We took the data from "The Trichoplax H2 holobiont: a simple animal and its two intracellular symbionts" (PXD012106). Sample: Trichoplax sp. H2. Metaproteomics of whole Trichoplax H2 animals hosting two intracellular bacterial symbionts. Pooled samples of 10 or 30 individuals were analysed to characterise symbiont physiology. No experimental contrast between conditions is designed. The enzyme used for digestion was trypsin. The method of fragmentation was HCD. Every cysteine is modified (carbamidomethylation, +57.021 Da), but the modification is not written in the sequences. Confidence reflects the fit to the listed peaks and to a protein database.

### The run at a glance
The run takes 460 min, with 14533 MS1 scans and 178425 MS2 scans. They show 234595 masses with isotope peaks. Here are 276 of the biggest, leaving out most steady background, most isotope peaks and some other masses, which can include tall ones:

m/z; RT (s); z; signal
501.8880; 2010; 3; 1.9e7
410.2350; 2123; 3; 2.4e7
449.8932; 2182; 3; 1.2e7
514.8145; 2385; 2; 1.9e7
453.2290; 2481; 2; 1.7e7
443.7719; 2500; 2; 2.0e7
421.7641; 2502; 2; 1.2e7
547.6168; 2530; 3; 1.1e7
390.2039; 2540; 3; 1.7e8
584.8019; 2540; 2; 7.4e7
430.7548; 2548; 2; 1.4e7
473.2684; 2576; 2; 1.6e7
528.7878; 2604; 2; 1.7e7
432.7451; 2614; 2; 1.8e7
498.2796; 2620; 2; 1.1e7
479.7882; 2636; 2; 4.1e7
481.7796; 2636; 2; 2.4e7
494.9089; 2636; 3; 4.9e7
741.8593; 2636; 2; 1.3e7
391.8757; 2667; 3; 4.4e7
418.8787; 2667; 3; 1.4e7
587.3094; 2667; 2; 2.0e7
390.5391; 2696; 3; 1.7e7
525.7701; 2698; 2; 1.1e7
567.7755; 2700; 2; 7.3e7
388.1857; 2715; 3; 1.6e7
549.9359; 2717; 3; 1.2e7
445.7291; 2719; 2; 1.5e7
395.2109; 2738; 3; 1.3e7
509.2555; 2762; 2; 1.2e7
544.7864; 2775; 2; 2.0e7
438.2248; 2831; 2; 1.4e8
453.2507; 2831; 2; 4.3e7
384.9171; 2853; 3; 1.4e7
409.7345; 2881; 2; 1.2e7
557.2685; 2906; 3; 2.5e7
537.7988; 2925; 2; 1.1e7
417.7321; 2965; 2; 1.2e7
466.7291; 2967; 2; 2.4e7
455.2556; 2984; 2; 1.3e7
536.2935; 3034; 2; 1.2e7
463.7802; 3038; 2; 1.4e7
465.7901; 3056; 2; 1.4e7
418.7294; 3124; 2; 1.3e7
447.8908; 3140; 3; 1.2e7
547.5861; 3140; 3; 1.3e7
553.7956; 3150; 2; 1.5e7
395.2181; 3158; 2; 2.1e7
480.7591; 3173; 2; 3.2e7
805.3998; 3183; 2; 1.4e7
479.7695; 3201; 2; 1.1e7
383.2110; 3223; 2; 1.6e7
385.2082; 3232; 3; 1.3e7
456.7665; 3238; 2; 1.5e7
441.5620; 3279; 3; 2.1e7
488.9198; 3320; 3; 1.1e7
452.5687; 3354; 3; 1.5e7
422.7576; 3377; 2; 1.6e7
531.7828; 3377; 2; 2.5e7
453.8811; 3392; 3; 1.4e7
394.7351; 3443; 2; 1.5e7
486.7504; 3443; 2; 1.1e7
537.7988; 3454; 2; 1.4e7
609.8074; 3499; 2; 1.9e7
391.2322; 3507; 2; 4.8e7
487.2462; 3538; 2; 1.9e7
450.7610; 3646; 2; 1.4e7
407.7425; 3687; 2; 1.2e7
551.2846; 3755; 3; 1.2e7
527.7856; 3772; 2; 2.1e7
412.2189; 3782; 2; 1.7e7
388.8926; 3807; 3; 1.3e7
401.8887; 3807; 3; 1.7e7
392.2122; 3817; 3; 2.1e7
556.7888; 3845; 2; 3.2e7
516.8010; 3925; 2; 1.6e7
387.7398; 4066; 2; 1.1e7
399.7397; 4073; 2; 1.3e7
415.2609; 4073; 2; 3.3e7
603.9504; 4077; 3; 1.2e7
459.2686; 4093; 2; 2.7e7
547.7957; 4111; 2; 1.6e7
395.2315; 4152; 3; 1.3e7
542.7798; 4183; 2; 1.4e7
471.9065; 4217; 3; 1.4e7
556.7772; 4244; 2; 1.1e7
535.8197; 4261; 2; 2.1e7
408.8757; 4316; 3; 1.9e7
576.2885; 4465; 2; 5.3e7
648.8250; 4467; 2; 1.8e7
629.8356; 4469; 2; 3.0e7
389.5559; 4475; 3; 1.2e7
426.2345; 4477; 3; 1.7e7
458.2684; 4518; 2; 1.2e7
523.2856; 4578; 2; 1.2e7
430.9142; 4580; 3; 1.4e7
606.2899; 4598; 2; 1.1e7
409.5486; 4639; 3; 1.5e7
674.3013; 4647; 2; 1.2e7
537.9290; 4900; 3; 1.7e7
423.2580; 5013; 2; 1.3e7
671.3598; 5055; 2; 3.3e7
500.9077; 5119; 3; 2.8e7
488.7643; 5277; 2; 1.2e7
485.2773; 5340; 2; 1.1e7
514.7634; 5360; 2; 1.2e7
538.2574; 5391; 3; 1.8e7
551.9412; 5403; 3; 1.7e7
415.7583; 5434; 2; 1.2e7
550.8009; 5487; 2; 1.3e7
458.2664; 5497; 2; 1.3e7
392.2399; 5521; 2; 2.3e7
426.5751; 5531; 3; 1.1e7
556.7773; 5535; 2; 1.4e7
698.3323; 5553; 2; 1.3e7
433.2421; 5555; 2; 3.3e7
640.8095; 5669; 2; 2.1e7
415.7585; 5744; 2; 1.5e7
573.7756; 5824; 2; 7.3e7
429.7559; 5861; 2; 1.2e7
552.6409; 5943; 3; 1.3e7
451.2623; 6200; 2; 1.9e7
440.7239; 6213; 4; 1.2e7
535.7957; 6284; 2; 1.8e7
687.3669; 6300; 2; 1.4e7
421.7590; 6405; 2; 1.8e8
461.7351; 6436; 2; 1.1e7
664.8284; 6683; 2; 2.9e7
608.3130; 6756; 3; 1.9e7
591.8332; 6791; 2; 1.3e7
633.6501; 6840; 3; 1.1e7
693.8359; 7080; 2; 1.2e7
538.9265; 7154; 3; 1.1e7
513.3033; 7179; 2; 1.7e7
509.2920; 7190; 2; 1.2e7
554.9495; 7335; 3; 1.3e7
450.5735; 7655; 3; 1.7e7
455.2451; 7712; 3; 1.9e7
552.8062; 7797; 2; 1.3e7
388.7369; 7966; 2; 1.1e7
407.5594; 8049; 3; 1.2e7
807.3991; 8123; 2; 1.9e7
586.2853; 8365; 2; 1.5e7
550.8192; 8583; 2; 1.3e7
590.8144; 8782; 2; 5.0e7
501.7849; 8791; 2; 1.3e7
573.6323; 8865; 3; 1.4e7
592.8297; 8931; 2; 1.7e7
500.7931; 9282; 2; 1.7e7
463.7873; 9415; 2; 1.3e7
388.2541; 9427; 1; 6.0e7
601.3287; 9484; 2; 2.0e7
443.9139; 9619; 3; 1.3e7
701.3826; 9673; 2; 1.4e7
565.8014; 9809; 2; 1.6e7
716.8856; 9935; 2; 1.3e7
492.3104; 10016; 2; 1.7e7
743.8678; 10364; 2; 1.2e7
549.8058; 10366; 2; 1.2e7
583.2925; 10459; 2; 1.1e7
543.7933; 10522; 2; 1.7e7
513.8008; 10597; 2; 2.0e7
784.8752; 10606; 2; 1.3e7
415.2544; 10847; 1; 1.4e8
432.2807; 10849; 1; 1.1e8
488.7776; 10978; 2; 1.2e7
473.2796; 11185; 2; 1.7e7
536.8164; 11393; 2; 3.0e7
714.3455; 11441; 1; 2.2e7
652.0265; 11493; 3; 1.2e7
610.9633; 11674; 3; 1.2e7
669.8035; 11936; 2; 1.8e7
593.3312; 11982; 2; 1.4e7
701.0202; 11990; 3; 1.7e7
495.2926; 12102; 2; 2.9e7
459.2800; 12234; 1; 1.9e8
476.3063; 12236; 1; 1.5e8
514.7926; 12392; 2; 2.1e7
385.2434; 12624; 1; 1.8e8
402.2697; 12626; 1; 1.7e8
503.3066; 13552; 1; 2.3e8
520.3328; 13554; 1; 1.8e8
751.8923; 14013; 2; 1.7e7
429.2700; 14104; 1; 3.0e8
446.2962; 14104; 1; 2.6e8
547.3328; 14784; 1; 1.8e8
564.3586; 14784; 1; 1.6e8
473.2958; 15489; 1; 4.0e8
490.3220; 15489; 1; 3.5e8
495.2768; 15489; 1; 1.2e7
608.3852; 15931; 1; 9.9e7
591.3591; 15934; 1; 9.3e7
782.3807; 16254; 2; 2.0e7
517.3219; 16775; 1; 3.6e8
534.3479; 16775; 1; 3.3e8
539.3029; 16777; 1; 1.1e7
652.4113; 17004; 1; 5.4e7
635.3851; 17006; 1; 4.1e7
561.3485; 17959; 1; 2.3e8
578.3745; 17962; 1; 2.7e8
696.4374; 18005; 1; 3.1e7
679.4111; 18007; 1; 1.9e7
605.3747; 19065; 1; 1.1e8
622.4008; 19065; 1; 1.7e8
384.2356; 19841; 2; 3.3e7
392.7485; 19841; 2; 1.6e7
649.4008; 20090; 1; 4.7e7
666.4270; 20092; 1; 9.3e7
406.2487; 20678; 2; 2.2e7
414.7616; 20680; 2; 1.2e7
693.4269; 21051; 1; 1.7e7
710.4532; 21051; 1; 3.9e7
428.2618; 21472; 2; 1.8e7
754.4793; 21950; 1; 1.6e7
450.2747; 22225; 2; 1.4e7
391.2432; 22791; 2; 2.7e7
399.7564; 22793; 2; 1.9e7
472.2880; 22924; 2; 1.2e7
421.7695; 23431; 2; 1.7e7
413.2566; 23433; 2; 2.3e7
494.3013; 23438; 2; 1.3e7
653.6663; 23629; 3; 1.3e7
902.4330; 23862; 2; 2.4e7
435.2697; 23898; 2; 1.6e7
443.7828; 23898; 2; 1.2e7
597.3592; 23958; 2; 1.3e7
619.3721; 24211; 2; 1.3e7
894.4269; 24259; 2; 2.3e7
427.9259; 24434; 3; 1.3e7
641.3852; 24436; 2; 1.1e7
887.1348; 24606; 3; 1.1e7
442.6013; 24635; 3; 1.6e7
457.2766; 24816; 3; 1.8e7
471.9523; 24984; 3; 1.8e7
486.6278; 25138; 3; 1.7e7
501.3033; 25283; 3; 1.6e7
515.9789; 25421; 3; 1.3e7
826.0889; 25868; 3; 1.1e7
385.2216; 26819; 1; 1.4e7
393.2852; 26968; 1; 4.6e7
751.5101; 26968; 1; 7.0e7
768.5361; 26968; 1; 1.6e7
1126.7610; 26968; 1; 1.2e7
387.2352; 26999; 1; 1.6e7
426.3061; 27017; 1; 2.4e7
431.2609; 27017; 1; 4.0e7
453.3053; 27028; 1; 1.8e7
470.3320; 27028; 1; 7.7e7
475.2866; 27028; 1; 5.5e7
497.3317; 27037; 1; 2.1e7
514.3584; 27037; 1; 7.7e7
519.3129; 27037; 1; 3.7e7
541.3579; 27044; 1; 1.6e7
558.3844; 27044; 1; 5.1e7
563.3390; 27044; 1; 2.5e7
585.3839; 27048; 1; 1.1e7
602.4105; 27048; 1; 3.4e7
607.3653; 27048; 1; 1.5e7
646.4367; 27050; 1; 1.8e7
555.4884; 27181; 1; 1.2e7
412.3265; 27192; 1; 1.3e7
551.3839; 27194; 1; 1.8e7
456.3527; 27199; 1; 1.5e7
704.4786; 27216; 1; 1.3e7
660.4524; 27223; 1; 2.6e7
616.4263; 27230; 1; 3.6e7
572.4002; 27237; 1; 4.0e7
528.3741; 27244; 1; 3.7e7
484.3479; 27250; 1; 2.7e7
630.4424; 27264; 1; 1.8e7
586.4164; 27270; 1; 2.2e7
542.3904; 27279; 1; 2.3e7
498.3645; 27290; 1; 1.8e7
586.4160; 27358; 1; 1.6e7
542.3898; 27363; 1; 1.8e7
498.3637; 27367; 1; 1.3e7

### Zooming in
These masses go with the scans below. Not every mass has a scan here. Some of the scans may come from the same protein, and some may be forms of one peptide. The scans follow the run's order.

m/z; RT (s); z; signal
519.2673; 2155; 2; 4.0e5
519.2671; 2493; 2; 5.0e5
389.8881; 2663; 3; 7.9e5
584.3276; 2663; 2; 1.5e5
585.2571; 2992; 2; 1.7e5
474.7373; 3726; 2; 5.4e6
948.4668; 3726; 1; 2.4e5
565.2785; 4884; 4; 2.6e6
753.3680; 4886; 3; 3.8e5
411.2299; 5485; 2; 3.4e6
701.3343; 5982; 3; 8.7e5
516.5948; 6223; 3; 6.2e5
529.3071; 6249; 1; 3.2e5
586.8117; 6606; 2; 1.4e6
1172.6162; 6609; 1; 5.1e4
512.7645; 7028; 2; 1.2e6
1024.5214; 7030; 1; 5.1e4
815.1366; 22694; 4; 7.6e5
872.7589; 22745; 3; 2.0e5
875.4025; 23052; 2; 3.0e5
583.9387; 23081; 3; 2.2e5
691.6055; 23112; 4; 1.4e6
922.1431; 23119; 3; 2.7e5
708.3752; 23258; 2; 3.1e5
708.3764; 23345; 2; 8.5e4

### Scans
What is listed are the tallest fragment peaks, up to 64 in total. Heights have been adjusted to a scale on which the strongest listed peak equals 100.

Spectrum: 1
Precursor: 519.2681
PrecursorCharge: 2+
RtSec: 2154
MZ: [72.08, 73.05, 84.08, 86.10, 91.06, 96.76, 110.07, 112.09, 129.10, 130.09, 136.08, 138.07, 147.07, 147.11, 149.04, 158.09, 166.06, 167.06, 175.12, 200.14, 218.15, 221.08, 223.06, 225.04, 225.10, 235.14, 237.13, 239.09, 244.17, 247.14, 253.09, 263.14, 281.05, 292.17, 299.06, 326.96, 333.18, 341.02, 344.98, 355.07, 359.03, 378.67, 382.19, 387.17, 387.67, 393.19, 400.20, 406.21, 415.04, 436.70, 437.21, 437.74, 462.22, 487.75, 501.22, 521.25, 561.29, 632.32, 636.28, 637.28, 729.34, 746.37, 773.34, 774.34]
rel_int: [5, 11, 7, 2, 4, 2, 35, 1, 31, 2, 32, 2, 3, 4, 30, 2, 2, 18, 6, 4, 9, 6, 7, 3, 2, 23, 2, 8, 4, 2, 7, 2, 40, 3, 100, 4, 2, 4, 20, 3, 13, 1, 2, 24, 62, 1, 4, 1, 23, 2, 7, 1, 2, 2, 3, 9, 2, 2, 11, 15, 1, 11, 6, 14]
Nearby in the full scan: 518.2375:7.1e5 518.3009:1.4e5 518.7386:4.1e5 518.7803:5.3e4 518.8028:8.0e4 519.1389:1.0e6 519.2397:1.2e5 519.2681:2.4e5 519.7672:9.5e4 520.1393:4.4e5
Marked peaks: 147.11 y1, 218.15 y2, 333.18 y3, 462.22 y4, 561.29 y5, 632.32 y6, 746.37 y7, 437.74 y8²⁺, 292.17 b2, 406.21 b3, 129.10 y1-H2O, 130.09 y1-NH3, 200.14 y2-H2O, 729.34 y7-NH3, 437.21 b8-H2O²⁺, 72.08 V immonium, 84.08 K-NH3 immonium, 136.08 Y immonium
First choice: YKNAVEDAK
Assignment confidence: very likely
Competing matches: n/a
Source protein: SH3 domain-containing protein (TRIADDRAFT_59818, B3S6I6, Trichoplax adhaerens)
Probable second peptide in the scan: YVHDQSMR, 2+, precursor 518.24. Ions: 175.12 y1, 263.14 b2, 393.19 y3, 400.20 b3, 521.25 y4, 636.28 y5, 773.34 y6

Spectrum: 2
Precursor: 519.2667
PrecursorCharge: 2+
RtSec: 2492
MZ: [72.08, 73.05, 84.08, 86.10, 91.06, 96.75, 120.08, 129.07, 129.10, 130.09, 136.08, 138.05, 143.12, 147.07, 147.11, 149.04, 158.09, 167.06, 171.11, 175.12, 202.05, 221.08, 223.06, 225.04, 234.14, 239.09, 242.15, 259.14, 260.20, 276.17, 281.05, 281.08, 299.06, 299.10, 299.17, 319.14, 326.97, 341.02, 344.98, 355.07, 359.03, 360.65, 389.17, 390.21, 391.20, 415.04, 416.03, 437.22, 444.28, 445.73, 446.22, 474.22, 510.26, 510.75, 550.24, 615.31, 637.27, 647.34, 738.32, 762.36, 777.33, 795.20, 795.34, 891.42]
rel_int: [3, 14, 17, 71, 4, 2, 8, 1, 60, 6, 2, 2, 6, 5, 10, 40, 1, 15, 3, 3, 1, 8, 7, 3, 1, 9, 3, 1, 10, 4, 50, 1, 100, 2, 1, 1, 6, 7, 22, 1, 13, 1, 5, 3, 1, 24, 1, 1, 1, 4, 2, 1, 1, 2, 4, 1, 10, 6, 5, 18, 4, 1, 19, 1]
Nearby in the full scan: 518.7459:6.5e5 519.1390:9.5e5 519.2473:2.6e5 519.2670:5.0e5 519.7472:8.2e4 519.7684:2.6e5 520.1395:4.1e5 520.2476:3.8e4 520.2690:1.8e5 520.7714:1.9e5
Marked peaks: 147.11 y1, 260.20 y2, 647.34 y6, 762.36 y7, 445.73 y8²⁺, 276.17 b2, 391.20 b3, 891.42 b8, 446.22 b8²⁺, 129.10 y1-H2O, 130.09 y1-NH3, 259.14 b2-NH3, 437.22 b8-H2O²⁺, 510.26 prec-H2O²⁺, 510.75 prec-NH3²⁺, 84.08 K-NH3 immonium, 86.10 L/I immonium, 120.08 F immonium
First choice: FKDGSQDLK
Assignment confidence: very likely
Competing matches: n/a
Source protein: SH3 domain-containing protein (TRIADDRAFT_59818, B3S6I6, Trichoplax adhaerens)
Probable second peptide in the scan: AGIGTSCTNR, 2+, precursor 518.75. Ions: 129.07 b2, 175.12 y1, 242.15 b3, 299.17 b4, 390.21 y3, 550.24 y4, 637.27 y5, 738.32 y6, 795.34 y7

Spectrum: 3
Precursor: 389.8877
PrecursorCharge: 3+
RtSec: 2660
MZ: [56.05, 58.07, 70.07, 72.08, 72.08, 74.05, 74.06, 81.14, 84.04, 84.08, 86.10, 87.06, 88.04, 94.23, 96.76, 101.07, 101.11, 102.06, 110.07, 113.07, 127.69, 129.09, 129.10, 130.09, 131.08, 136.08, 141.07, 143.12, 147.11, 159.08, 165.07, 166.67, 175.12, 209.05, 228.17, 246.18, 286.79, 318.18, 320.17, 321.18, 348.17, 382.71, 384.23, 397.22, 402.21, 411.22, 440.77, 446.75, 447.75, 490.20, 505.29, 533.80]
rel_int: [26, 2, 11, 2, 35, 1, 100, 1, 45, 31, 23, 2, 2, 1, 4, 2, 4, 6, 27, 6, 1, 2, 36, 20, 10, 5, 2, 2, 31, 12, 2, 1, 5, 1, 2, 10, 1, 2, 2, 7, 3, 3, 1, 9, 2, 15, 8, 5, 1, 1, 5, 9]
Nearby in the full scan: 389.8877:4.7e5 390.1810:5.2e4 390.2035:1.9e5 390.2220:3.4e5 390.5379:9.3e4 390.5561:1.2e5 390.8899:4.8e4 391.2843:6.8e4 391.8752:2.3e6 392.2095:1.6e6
Marked peaks: 147.11 y1, 74.06 y1²⁺, 246.18 y2, 384.23 y6²⁺, 440.77 y7²⁺, 505.29 y8²⁺, 533.80 y9²⁺, 159.08 b2, 129.10 y1-H2O, 130.09 y1-NH3, 228.17 y2-H2O, 141.07 b2-H2O, 131.08 a2, 72.08 V immonium, 84.04 E-H2O immonium, 84.08 K-NH3 immonium, 86.10 L/I immonium, 101.11 K immonium, 102.06 E immonium, 110.07 H immonium
First choice: TGELRVEHVK
Assignment confidence: near certain
Competing matches: n/a
Source protein: SH3 domain-containing protein (TRIADDRAFT_59818, B3S6I6, Trichoplax adhaerens)

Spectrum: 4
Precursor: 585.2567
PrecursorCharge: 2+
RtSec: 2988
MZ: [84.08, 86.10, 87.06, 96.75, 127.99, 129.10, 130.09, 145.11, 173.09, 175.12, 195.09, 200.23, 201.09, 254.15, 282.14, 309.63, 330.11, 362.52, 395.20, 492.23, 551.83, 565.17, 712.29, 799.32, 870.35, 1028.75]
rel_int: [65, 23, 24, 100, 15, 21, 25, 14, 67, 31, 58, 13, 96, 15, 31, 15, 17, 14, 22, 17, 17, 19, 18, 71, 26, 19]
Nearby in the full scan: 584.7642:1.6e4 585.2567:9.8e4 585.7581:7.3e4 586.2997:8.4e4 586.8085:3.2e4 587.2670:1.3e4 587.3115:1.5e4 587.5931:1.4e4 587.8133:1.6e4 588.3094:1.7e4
Marked peaks: 175.12 y1, 395.20 y3, 712.29 y6, 799.32 y7, 870.35 y8, 201.09 b2, 282.14 b3-H2O, 173.09 a2
First choice: EAVASSDDYGR
Assignment confidence: near certain
Competing matches: n/a
Source protein: SH3 domain-containing protein (TRIADDRAFT_59818, B3S6I6, Trichoplax adhaerens)

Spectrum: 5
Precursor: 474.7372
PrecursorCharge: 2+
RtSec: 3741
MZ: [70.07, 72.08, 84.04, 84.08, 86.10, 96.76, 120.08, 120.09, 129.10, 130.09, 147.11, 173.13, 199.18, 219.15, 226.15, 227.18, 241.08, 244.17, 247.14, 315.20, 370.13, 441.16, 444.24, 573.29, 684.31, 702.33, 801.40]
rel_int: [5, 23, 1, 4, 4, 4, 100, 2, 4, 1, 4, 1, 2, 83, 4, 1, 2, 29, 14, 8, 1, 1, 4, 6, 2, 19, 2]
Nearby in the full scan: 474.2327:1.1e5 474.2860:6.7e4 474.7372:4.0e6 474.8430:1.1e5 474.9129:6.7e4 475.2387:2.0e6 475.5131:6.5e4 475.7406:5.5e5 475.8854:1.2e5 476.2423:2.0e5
Marked peaks: 147.11 y1, 244.17 y2, 315.20 y3, 444.24 y4, 573.29 y5, 702.33 y6, 801.40 y7, 247.14 b2, 129.10 y1-H2O, 130.09 y1-NH3, 226.15 y2-H2O, 684.31 y6-H2O, 219.15 a2, 70.07 P immonium, 72.08 V immonium, 84.04 E-H2O immonium, 84.08 K-NH3 immonium, 120.08 F immonium
First choice: FVEEEAPK
Assignment confidence: near certain
Competing matches: n/a
Source protein: glutathione transferase (TRIADDRAFT_30702, B3S7H9, Trichoplax adhaerens)

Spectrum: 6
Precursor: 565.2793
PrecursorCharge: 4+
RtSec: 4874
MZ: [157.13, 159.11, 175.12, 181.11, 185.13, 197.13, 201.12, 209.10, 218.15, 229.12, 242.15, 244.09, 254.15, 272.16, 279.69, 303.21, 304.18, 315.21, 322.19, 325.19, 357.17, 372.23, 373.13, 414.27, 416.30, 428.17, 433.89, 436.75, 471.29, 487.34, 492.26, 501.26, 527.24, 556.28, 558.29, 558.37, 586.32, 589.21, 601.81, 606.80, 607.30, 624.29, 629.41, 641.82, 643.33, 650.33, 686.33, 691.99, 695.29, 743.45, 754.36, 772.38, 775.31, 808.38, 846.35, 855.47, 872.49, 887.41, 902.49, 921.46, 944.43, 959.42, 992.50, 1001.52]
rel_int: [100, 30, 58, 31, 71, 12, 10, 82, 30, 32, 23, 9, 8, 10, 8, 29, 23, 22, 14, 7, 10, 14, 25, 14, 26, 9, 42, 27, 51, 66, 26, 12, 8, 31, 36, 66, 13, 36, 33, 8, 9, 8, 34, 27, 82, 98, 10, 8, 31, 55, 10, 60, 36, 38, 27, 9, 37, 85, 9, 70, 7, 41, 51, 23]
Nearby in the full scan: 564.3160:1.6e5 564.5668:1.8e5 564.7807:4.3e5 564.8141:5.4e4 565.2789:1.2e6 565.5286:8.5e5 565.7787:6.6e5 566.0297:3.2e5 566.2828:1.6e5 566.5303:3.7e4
Marked peaks: 175.12 y1, 303.21 y2, 416.30 y3, 487.34 y4, 558.37 y5, 279.69 y5²⁺, 629.41 y6, 315.21 y6²⁺, 743.45 y7, 372.23 y7²⁺, 872.49 y8, 436.75 y8²⁺, 1001.52 y9, 558.29 y10²⁺, 601.81 y11²⁺, 650.33 y12²⁺, 433.89 y12³⁺, 944.43 y17²⁺, 691.99 y19³⁺, 185.13 b2, 272.16 b3, 959.42 b9, 855.47 y8-NH3, 492.26 y9-H2O²⁺, 641.82 y12-NH3²⁺, 254.15 b3-H2O, 157.13 a2, 244.09 int NE, 373.13 int NEE, 428.17 int PSNE
First choice: LASVKDDDDPSNEENAAAIKR
Assignment confidence: near certain
Competing matches: n/a
Source protein: SH3 domain-containing protein (TRIADDRAFT_59818, B3S6I6, Trichoplax adhaerens)

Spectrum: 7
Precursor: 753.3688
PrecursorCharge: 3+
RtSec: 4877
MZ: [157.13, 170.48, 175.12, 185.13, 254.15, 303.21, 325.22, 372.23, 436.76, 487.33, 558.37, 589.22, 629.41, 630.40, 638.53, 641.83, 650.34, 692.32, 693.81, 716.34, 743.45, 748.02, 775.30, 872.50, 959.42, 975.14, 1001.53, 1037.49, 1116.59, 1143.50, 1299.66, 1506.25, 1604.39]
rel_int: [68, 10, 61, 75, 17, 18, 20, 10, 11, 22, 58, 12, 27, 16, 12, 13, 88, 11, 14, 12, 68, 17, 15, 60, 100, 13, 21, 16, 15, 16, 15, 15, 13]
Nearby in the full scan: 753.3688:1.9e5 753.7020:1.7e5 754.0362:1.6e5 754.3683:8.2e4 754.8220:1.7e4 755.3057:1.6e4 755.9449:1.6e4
Same neutral mass as scan 6, at another charge and at about the same time. Shared peaks include that scan's y5, y6, y7, y7²⁺, y8, y8²⁺, y9 and y12²⁺.
Marked peaks: 175.12 y1, 303.21 y2, 487.33 y4, 558.37 y5, 629.41 y6, 743.45 y7, 372.23 y7²⁺, 872.50 y8, 436.76 y8²⁺, 1001.53 y9, 1299.66 y12, 650.34 y12²⁺, 1037.49 y19²⁺, 185.13 b2, 959.42 b9, 1143.50 b11, 693.81 b13²⁺, 641.83 y12-NH3²⁺, 254.15 b3-H2O, 157.13 a2
First choice: LASVKDDDDPSNEENAAAIKR
Assignment confidence: near certain
Competing matches: n/a
Source protein: SH3 domain-containing protein (TRIADDRAFT_59818, B3S6I6, Trichoplax adhaerens)

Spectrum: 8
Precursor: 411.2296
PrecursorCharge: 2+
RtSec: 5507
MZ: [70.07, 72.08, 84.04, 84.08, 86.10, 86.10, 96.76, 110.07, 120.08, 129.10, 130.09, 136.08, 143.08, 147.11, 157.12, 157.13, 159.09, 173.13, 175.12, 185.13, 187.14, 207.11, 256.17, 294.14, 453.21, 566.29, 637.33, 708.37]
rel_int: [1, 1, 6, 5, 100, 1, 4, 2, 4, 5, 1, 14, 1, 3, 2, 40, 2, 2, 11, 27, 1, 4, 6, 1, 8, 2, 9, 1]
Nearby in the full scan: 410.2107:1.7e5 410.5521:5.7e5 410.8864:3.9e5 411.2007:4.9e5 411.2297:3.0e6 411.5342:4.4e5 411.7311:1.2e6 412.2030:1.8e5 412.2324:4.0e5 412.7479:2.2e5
Marked peaks: 175.12 y1, 453.21 y3, 566.29 y4, 637.33 y5, 708.37 y6, 185.13 b2, 256.17 b3, 157.13 a2, 143.08 int AA, 86.10 L/I immonium, 136.08 Y immonium
First choice: LAALYDR
Assignment confidence: near certain
Competing matches: n/a
Source protein: glutathione transferase (TRIADDRAFT_30702, B3S7H9, Trichoplax adhaerens)

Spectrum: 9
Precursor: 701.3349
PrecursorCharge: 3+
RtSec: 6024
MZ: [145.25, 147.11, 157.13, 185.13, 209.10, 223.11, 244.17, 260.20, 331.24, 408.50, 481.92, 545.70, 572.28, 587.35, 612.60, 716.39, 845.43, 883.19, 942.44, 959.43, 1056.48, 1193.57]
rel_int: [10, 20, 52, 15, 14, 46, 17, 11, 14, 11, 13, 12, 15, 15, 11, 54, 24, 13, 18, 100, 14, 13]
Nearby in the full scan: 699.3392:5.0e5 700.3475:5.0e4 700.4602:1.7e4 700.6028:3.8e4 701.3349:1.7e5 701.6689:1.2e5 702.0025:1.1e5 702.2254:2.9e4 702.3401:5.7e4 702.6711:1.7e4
Compared with scan 7, the neutral mass is about 156.10 Da lighter. Recurring here: that scan's b2 and b9. Moved by the same mass: that scan's y2 to 147.11 (y1 here), y4 to 331.24 (y3 here), y7 to 587.35 (y6 here), y8 to 716.39 (y7 here), y9 to 845.43 (y8 here).
Marked peaks: 147.11 y1, 260.20 y2, 331.24 y3, 587.35 y6, 716.39 y7, 845.43 y8, 572.28 y11²⁺, 185.13 b2, 959.43 b9, 1056.48 b10, 157.13 a2, 244.17 a3
First choice: LASVKDDDDPSNEENAAAIK
Assignment confidence: very likely
Competing matches: n/a
Source protein: SH3 domain-containing protein (TRIADDRAFT_59818, B3S6I6, Trichoplax adhaerens)

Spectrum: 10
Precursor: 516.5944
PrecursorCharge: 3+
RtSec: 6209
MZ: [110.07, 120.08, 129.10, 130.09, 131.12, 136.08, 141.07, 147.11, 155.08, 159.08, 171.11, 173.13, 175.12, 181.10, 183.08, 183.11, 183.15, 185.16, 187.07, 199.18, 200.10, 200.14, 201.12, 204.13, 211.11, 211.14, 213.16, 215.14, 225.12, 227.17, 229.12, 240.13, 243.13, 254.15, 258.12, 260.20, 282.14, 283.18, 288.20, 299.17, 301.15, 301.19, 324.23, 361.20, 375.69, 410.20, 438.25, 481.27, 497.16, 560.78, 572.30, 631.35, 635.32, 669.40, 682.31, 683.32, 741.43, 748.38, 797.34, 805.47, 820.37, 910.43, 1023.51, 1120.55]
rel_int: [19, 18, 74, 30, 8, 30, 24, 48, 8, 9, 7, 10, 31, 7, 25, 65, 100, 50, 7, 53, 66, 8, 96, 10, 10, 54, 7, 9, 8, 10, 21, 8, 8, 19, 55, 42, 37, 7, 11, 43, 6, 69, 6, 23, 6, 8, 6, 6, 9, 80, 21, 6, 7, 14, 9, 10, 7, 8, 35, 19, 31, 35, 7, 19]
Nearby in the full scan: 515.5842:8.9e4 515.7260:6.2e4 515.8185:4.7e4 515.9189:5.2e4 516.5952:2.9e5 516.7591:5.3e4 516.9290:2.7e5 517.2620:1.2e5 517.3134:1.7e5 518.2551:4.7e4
Marked peaks: 147.11 y1, 204.13 y2, 301.19 y3, 438.25 y4, 682.31 y6, 797.34 y7, 910.43 y8, 1023.51 y9, 1120.55 y10, 560.78 y10²⁺, 229.12 b2, 129.10 y1-H2O, 130.09 y1-NH3, 283.18 y3-H2O, 211.11 b2-H2O, 282.14 b3-H2O, 410.20 b4-H2O, 201.12 a2, 299.17 int VAQ, 324.23 int PLI, 497.16 int DEDH, 683.32 int PLIDED, 110.07 H immonium
First choice: EVAQPLIDEDHPGK
Assignment confidence: near certain
Competing matches: n/a
Source protein: SH3 domain-containing protein (TRIADDRAFT_59818, B3S6I6, Trichoplax adhaerens)

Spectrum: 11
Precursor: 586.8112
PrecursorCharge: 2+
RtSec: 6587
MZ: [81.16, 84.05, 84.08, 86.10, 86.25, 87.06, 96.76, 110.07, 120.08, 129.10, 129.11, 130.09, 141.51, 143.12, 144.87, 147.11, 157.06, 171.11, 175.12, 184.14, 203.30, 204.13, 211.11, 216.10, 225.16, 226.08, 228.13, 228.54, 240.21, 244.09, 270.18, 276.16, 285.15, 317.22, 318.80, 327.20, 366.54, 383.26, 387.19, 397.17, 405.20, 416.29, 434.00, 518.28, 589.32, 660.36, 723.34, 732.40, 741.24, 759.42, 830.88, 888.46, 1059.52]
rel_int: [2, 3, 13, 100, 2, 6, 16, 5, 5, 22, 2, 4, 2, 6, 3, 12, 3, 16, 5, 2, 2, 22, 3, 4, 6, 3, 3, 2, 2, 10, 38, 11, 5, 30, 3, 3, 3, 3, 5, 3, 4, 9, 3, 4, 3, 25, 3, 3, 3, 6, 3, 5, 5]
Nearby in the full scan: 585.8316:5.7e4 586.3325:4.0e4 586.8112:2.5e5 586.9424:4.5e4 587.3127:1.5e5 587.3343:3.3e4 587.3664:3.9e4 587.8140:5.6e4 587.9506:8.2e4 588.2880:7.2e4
Marked peaks: 147.11 y1, 276.16 y2, 405.20 y3, 518.28 y4, 589.32 y5, 660.36 y6, 759.42 y7, 888.46 y8, 1059.52 y10, 171.11 b2, 285.15 b3, 129.10 y1-H2O, 130.09 y1-NH3, 387.19 y3-H2O, 397.17 b4-NH3, 143.12 a2, 216.10 int NE-CO, 226.08 int NE-H2O, 244.09 int NE, 84.05 E-H2O immonium, 84.08 K-NH3 immonium, 86.10 L/I immonium, 87.06 N immonium
First choice: IGNEVAAIEEK
Assignment confidence: near certain
Competing matches: n/a
Source protein: SH3 domain-containing protein (TRIADDRAFT_59818, B3S6I6, Trichoplax adhaerens)

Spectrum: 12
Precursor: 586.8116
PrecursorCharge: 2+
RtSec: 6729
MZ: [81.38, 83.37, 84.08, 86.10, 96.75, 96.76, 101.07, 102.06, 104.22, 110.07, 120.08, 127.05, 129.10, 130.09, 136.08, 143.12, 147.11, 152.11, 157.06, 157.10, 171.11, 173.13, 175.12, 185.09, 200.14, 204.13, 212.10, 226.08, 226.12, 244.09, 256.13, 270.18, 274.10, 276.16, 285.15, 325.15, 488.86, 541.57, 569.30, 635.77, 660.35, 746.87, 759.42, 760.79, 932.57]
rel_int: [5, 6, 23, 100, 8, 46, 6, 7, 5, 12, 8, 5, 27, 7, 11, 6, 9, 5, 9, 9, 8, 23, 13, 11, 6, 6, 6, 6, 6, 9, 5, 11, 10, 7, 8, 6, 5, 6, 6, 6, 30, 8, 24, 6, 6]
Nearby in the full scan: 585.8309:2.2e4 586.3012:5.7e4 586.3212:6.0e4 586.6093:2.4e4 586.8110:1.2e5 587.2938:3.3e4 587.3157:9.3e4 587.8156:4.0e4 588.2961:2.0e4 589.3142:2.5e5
Same precursor as scan 11, but 2 min later. Recurring here: scan 11's b2, b3, y1, y2, y6 and y7.
Marked peaks: 147.11 y1, 276.16 y2, 660.35 y6, 759.42 y7, 171.11 b2, 285.15 b3, 129.10 y1-H2O, 130.09 y1-NH3, 143.12 a2, 84.08 K-NH3 immonium, 86.10 L/I immonium, 102.06 E immonium
First choice: IGNEVAAIEEK
Assignment confidence: near certain
Competing matches: n/a
Source protein: SH3 domain-containing protein (TRIADDRAFT_59818, B3S6I6, Trichoplax adhaerens)

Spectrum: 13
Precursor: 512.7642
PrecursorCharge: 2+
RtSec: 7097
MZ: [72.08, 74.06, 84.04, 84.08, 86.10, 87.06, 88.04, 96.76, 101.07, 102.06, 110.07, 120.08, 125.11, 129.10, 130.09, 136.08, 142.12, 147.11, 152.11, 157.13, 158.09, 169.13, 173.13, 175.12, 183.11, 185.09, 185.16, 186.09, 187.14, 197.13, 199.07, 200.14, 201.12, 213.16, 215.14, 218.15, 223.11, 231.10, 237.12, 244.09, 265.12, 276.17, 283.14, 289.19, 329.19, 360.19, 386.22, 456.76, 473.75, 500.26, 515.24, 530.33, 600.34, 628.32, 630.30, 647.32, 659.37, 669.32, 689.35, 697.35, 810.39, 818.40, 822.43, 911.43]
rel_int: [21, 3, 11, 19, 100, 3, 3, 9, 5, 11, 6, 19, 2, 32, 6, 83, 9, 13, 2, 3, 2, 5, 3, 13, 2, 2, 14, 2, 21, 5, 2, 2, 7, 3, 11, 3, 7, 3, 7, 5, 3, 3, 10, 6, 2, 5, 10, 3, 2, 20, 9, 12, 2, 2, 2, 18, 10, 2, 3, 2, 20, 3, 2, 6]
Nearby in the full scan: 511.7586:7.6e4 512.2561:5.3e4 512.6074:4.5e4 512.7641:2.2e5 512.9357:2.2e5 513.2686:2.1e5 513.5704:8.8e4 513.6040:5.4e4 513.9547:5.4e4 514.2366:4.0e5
Marked peaks: 175.12 y1, 329.19 y3, 386.22 y4, 500.26 y5, 647.32 y6, 810.39 y7, 911.43 y8, 215.14 b2, 158.09 y1-NH3, 630.30 y6-NH3, 197.13 b2-H2O, 360.19 b3-H2O, 187.14 a2, 237.12 int TY-CO, 265.12 int TY, 74.06 T immonium, 86.10 L/I immonium, 87.06 N immonium, 120.08 F immonium, 136.08 Y immonium
First choice: LTYFNGPGR
Assignment confidence: near certain
Competing matches: n/a
Source protein: glutathione transferase (TRIADDRAFT_30702, B3S7H9, Trichoplax adhaerens)
Probable second peptide in the scan: KAEADLSYELQAAK, 3+, precursor 512.93. Ions: 147.11 y1, 200.14 b2, 218.15 y2, 289.19 y3, 515.24 b5, 530.33 y5, 659.37 y6, 822.43 y7

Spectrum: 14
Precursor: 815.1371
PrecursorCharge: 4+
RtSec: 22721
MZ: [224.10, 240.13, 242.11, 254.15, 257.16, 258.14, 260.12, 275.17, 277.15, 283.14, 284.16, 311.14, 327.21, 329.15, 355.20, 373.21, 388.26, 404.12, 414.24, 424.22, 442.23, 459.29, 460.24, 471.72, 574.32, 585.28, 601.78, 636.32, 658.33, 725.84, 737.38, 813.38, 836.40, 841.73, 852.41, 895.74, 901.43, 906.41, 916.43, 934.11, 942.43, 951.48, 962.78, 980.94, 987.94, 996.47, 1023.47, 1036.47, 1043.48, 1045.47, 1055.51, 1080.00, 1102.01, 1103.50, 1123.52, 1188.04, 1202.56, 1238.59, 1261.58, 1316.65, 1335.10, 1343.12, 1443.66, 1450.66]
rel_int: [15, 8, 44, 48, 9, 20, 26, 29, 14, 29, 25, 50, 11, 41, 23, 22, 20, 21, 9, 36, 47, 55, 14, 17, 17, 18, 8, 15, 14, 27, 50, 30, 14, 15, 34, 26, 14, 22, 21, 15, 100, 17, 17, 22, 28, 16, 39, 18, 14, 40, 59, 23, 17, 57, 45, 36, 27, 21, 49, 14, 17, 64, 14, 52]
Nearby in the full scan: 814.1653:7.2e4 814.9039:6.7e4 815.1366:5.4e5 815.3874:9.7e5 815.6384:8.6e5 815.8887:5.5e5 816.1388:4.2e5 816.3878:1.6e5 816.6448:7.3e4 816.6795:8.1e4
Marked peaks: 636.32 y6, 901.43 y8, 1103.50 y10, 1202.56 y11, 601.78 y11²⁺, 658.33 y12²⁺, 836.40 y15²⁺, 916.43 y16²⁺, 980.94 y17²⁺, 1045.47 y18²⁺, 1102.01 y19²⁺, 585.28 b5, 813.38 b7, 942.43 b8, 471.72 b8²⁺, 1055.51 b9, 1036.47 y18-H2O²⁺, 1238.59 b21-H2O²⁺, 404.12 int CDQ
First choice: ARNENLDELLEECDQLLVSDHQSSDSIK
Assignment confidence: very likely
Competing matches: n/a
Source protein: SH3 domain-containing protein (TRIADDRAFT_59818, B3S6I6, Trichoplax adhaerens)

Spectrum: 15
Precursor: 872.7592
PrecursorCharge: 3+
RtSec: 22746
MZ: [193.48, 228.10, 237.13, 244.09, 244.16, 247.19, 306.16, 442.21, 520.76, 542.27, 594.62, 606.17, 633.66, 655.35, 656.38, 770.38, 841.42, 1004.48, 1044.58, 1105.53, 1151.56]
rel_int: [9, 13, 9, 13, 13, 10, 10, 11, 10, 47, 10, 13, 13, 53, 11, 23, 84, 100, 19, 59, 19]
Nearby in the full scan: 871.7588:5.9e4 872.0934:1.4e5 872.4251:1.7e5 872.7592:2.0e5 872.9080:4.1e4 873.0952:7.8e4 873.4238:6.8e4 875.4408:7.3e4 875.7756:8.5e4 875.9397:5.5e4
Marked peaks: 542.27 y4, 770.38 y6, 1105.53 y9, 655.35 b6, 841.42 b8, 1004.48 b9, 1151.56 b10, 244.09 int GGE
First choice: RLEQAGGEYFTGSLTYADIGFYR as its M+2 isotope
Assignment confidence: very likely
Competing matches: n/a
Source protein: glutathione transferase (TRIADDRAFT_30702, B3S7H9, Trichoplax adhaerens)

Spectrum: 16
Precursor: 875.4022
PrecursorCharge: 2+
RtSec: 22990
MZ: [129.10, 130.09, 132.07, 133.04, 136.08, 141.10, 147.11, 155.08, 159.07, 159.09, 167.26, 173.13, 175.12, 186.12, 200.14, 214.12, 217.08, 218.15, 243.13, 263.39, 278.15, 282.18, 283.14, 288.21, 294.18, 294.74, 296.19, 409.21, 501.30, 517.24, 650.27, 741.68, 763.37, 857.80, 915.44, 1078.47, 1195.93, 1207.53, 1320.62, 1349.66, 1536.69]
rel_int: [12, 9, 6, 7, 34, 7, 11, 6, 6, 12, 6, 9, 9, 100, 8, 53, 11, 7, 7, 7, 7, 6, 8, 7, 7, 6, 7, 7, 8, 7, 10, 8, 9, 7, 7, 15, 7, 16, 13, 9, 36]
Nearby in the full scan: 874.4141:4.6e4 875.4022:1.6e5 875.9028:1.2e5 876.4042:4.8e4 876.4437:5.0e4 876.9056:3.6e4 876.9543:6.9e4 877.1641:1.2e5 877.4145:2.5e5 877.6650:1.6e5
Marked peaks: 147.11 y1, 278.15 y2, 650.27 y5, 763.37 y6, 1207.53 y9, 1320.62 y10, 1536.69 y12, 214.12 b2, 129.10 y1-H2O, 130.09 y1-NH3, 517.24 y4-H2O, 283.14 b3-H2O, 186.12 a2, 217.08 int SE, 243.13 int EL, 159.09 W immonium
First choice: NVSELEEWIDEQMK
Assignment confidence: near certain
Competing matches: n/a
Source protein: SH3 domain-containing protein (TRIADDRAFT_59818, B3S6I6, Trichoplax adhaerens)

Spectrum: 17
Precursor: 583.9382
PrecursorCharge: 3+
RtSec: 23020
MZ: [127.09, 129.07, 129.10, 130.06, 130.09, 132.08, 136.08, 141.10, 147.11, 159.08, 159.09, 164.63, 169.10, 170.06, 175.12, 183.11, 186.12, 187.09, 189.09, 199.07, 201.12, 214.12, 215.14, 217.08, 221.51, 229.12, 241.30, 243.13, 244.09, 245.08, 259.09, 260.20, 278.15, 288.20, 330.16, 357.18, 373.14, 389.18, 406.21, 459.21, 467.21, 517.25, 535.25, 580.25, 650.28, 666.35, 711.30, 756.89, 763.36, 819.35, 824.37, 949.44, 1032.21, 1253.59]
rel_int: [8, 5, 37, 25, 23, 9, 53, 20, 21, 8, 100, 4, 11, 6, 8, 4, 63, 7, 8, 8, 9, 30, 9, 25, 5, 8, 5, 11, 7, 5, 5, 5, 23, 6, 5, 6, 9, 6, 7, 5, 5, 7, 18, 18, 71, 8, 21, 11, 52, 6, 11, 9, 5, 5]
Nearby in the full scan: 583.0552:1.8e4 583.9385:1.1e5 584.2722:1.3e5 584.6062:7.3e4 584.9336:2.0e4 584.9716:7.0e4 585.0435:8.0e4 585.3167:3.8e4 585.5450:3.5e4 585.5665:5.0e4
The same neutral mass as scan 16, at another charge. Shared peaks include that scan's b2, y1, y2, y5 and y6.
Marked peaks: 147.11 y1, 278.15 y2, 406.21 y3, 535.25 y4, 650.28 y5, 763.36 y6, 949.44 y7, 214.12 b2, 129.10 y1-H2O, 130.09 y1-NH3, 389.18 y3-NH3, 517.25 y4-H2O, 186.12 a2, 189.09 int SE-CO, 199.07 int SE-H2O, 201.12 int ID-CO, 215.14 int EL-CO, 217.08 int SE, 229.12 int ID, 243.13 int EL, 245.08 int DE, 259.09 int EE, 330.16 int SEL, 373.14 int DEQ, 159.09 W immonium
First choice: NVSELEEWIDEQMK
Assignment confidence: near certain
Competing matches: n/a
Source protein: SH3 domain-containing protein (TRIADDRAFT_59818, B3S6I6, Trichoplax adhaerens)

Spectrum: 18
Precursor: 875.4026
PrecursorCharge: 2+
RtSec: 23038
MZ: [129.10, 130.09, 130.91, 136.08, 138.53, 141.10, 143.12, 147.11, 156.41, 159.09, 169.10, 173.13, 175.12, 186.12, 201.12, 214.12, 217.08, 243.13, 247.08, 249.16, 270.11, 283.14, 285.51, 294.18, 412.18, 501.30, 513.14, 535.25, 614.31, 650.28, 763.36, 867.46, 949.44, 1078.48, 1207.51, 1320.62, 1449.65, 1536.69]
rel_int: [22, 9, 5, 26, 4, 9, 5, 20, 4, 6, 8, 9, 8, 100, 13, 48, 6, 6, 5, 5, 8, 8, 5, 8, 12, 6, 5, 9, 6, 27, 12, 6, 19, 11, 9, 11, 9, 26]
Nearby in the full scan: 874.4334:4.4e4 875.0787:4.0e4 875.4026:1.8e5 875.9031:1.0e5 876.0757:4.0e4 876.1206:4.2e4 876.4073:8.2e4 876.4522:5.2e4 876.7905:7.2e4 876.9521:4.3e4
The same precursor as scan 16. Shared peaks include scan 16's b2, y1, y5, y6, y10 and y12.
Marked peaks: 147.11 y1, 535.25 y4, 650.28 y5, 763.36 y6, 949.44 y7, 1078.48 y8, 1320.62 y10, 1449.65 y11, 1536.69 y12, 214.12 b2, 129.10 y1-H2O, 130.09 y1-NH3, 283.14 b3-H2O, 412.18 b4-H2O, 186.12 a2, 217.08 int SE, 243.13 int EL, 159.09 W immonium
First choice: NVSELEEWIDEQMK
Assignment confidence: near certain
Competing matches: n/a
Source protein: SH3 domain-containing protein (TRIADDRAFT_59818, B3S6I6, Trichoplax adhaerens)

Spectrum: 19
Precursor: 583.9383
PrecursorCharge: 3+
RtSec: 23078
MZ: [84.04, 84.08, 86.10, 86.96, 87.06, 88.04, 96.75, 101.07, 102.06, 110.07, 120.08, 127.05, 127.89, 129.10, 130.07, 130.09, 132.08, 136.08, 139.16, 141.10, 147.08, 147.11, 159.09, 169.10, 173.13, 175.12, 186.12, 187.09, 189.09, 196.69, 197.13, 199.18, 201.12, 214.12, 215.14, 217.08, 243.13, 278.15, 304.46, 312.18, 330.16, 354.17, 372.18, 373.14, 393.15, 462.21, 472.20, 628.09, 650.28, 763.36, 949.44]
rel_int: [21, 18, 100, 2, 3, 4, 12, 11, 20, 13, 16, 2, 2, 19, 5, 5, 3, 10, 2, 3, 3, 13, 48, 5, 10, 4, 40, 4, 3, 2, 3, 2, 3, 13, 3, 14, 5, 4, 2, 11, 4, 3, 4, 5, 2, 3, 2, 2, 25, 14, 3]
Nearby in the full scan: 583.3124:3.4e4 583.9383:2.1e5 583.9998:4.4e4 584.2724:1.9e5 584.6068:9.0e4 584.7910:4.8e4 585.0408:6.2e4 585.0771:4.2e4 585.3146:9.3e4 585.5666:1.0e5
Same precursor as scan 17. Shared peaks include scan 17's b2, y1, y2, y5, y6 and y7.
Marked peaks: 147.11 y1, 278.15 y2, 650.28 y5, 763.36 y6, 949.44 y7, 214.12 b2, 129.10 y1-H2O, 130.09 y1-NH3, 87.06 a1, 186.12 a2, 189.09 int SE-CO, 215.14 int EL-CO, 217.08 int SE, 243.13 int EL, 330.16 int SEL, 354.17 int ELE-H2O, 372.18 int ELE, 373.14 int DEQ, 84.04 E-H2O immonium, 84.08 K-NH3 immonium, 86.10 L/I immonium, 88.04 D immonium, 101.07 Q immonium, 102.06 E immonium, 159.09 W immonium
First choice: NVSELEEWIDEQMK
Assignment confidence: very likely
Competing matches: n/a
Source protein: SH3 domain-containing protein (TRIADDRAFT_59818, B3S6I6, Trichoplax adhaerens)

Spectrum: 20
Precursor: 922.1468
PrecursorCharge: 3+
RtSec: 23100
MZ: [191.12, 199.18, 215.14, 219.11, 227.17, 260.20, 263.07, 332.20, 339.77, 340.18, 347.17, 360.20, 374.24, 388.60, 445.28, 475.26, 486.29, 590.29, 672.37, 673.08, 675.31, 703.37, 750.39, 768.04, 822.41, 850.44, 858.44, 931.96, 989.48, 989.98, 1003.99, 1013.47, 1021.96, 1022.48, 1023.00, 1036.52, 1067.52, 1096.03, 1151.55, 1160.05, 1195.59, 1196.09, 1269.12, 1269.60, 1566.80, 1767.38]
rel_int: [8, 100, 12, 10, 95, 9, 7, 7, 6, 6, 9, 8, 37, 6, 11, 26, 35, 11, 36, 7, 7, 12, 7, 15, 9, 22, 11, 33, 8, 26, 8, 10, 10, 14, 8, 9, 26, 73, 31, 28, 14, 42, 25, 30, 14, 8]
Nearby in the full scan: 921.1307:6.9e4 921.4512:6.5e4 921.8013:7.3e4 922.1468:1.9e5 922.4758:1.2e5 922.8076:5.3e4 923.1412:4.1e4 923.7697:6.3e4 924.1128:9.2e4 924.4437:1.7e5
Marked peaks: 260.20 y2, 486.29 y4, 672.37 y5, 750.39 y12²⁺, 858.44 y14²⁺, 931.96 y15²⁺, 989.48 y16²⁺, 1067.52 y18²⁺, 1096.03 y19²⁺, 1160.05 y20²⁺, 1195.59 y21²⁺, 1269.12 y22²⁺, 227.17 b2, 374.24 b3, 445.28 b4, 1151.55 y20-NH3²⁺, 199.18 a2, 191.12 int FA-CO, 219.11 int FA, 332.20 int IFA, 340.18 int PEL, 347.17 int FAQ, 989.98 y16²⁺+i, 1196.09 y21²⁺+i
First choice: LIFAQGGVDFTDERIEGKDWPELK as its M+1 isotope
Assignment confidence: very likely
Competing matches: n/a
Source protein: glutathione transferase (TRIADDRAFT_30702, B3S7H9, Trichoplax adhaerens)

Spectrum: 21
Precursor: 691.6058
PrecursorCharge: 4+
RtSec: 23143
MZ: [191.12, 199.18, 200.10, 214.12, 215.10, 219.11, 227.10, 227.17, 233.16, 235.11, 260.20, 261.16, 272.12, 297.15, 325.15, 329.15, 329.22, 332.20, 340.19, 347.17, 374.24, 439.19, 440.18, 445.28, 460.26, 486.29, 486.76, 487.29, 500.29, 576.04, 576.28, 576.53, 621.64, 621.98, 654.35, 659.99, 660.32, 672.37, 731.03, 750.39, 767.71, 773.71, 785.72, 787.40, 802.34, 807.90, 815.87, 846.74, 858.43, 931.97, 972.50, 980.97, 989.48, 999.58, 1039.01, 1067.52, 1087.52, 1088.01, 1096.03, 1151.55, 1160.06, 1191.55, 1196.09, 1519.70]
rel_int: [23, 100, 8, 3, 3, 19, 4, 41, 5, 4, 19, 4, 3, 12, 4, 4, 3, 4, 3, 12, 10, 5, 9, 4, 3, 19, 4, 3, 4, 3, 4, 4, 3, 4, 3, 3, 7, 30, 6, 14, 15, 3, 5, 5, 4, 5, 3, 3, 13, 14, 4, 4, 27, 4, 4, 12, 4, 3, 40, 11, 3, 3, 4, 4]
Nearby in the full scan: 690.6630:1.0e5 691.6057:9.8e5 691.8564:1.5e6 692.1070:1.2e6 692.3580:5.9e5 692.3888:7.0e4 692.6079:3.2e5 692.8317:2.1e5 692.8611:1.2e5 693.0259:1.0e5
Marked peaks: 260.20 y2, 486.29 y4, 672.37 y5, 787.40 y6, 972.50 y8, 486.76 y8²⁺, 750.39 y12²⁺, 807.90 y13²⁺, 858.43 y14²⁺, 931.97 y15²⁺, 621.64 y15³⁺, 989.48 y16²⁺, 659.99 y16³⁺, 1039.01 y17²⁺, 1067.52 y18²⁺, 1096.03 y19²⁺, 731.03 y19³⁺, 1160.06 y20²⁺, 773.71 y20³⁺, 227.17 b2, 374.24 b3, 445.28 b4, 980.97 y16-NH3²⁺, 1087.52 y19-NH3²⁺, 1151.55 y20-NH3²⁺, 199.18 a2, 191.12 int FA-CO, 200.10 int AQ, 214.12 int GGV, 215.10 int VD, 219.11 int FA, 227.10 int PE, 233.16 int IF-CO, 261.16 int IF, 272.12 int GVD, 329.15 int GGVD, 332.20 int IFA, 340.19 int PEL, 347.17 int FAQ, 460.26 int IFAQ, 621.98 y15³⁺+i, 660.32 y16³⁺+i
First choice: LIFAQGGVDFTDERIEGKDWPELK
Assignment confidence: near certain
Competing matches: n/a
Source protein: glutathione transferase (TRIADDRAFT_30702, B3S7H9, Trichoplax adhaerens)

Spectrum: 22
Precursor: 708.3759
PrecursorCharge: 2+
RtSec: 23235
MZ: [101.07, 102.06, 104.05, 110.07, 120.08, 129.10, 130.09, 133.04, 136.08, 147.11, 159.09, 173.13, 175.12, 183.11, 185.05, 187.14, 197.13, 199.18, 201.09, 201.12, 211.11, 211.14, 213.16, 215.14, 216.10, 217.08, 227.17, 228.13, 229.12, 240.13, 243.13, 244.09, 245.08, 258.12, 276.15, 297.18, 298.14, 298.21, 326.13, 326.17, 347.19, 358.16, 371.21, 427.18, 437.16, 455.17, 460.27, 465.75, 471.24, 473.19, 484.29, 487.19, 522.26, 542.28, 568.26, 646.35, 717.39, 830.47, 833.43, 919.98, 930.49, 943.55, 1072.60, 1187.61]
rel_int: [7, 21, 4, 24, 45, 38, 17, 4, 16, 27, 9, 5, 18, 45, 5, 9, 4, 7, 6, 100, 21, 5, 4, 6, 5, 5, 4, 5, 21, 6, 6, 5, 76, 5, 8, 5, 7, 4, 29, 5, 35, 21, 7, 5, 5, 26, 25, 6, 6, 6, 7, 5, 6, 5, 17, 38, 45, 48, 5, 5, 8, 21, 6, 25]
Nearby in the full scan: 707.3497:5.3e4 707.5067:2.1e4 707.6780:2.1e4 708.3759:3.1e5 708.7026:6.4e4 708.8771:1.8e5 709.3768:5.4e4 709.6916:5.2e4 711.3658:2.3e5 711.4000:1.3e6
Marked peaks: 147.11 y1, 276.15 y2, 347.19 y3, 460.27 y4, 646.35 y5, 717.39 y6, 830.47 y7, 943.55 y8, 1072.60 y9, 229.12 b2, 473.19 b4, 129.10 y1-H2O, 130.09 y1-NH3, 211.11 b2-H2O, 326.13 b3-H2O, 455.17 b4-H2O, 568.26 b5-H2O, 102.06 a1, 201.12 a2, 199.18 int LL-CO, 201.09 int AE, 215.14 int EL-CO, 217.08 int DE-CO, 227.17 int LL, 243.13 int EL, 245.08 int DE, 258.12 int AW, 298.21 int LLA, 358.16 int DEL, 371.21 int LAW, 471.24 int DELL, 159.09 W immonium
First choice: EVDELLAWIAEK
Assignment confidence: near certain
Competing matches: n/a
Source protein: SH3 domain-containing protein (TRIADDRAFT_59818, B3S6I6, Trichoplax adhaerens)

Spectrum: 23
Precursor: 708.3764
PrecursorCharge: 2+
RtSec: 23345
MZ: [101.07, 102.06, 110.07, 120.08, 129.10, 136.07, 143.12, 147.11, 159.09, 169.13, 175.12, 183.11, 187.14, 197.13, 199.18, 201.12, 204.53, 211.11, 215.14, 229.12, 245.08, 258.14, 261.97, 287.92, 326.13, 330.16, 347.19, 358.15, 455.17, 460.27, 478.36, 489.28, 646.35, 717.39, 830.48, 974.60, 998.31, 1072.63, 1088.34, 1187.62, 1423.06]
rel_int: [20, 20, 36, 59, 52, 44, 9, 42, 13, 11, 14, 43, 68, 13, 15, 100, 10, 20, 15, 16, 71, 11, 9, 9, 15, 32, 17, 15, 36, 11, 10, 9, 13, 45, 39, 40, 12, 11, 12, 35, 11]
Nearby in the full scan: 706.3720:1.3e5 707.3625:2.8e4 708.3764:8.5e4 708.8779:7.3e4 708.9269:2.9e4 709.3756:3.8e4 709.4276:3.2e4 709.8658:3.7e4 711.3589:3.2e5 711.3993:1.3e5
Same precursor as scan 22, but 2 min later. Shared peaks include scan 22's b2, y1, y3, y4, y5, y6 and y7.
Marked peaks: 147.11 y1, 347.19 y3, 460.27 y4, 646.35 y5, 717.39 y6, 830.48 y7, 1187.62 y10, 229.12 b2, 129.10 y1-H2O, 258.14 y2-H2O, 330.16 y3-NH3, 211.11 b2-H2O, 326.13 b3-H2O, 455.17 b4-H2O, 102.06 a1, 201.12 a2, 245.08 int DE, 159.09 W immonium
First choice: EVDELLAWIAEK
Assignment confidence: near certain
Competing matches: n/a
Source protein: SH3 domain-containing protein (TRIADDRAFT_59818, B3S6I6, Trichoplax adhaerens)

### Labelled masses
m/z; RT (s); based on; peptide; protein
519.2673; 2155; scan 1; YKNAVEDAK; SH3 domain-containing protein (B3S6I6)
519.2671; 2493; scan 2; FKDGSQDLK; SH3 domain-containing protein (B3S6I6)
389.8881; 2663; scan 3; TGELRVEHVK; SH3 domain-containing protein (B3S6I6)
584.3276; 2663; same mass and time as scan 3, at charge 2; TGELRVEHVK; SH3 domain-containing protein (B3S6I6)
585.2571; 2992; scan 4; EAVASSDDYGR; SH3 domain-containing protein (B3S6I6)
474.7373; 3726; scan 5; FVEEEAPK; glutathione transferase (B3S7H9)
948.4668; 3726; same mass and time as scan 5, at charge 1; FVEEEAPK; glutathione transferase (B3S7H9)
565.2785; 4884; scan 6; LASVKDDDDPSNEENAAAIKR; SH3 domain-containing protein (B3S6I6)
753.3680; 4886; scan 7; LASVKDDDDPSNEENAAAIKR; SH3 domain-containing protein (B3S6I6)
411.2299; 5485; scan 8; LAALYDR; glutathione transferase (B3S7H9)
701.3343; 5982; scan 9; LASVKDDDDPSNEENAAAIK; SH3 domain-containing protein (B3S6I6)
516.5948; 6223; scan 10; EVAQPLIDEDHPGK; SH3 domain-containing protein (B3S6I6)
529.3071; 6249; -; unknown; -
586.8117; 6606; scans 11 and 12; IGNEVAAIEEK; SH3 domain-containing protein (B3S6I6)
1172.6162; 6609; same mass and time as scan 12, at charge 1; IGNEVAAIEEK; SH3 domain-containing protein (B3S6I6)
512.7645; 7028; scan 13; LTYFNGPGR; glutathione transferase (B3S7H9)
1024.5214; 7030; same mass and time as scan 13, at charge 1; LTYFNGPGR; glutathione transferase (B3S7H9)
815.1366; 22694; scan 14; ARNENLDELLEECDQLLVSDHQSSDSIK; SH3 domain-containing protein (B3S6I6)
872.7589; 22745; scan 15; RLEQAGGEYFTGSLTYADIGFYR as its M+2 isotope; glutathione transferase (B3S7H9)
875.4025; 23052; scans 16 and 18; NVSELEEWIDEQMK; SH3 domain-containing protein (B3S6I6)
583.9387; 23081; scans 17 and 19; NVSELEEWIDEQMK; SH3 domain-containing protein (B3S6I6)
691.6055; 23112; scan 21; LIFAQGGVDFTDERIEGKDWPELK; glutathione transferase (B3S7H9)
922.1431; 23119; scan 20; LIFAQGGVDFTDERIEGKDWPELK as its M+1 isotope; glutathione transferase (B3S7H9)
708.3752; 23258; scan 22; EVDELLAWIAEK; SH3 domain-containing protein (B3S6I6)
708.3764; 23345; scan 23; EVDELLAWIAEK; SH3 domain-containing protein (B3S6I6)

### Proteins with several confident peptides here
- Scans 1, 2, 3, 4, 6, 7, 9, 10, 11, 12, 14, 16, 17, 18, 19, 22 and 23: 11 peptides of SH3 domain-containing protein (TRIADDRAFT_59818, B3S6I6, Trichoplax adhaerens). These scans cover residues 32-40, 55-68, 160-182, 203-226, 263-271, 278-298, 303-313 and 414-441 of its 2413 residues.
- Scans 5, 8, 13, 15, 20 and 21: 5 peptides of glutathione transferase (TRIADDRAFT_30702, B3S7H9, Trichoplax adhaerens). These scans cover residues 6-14, 20-43, 92-99, 107-129 and 150-156 of its 172 residues.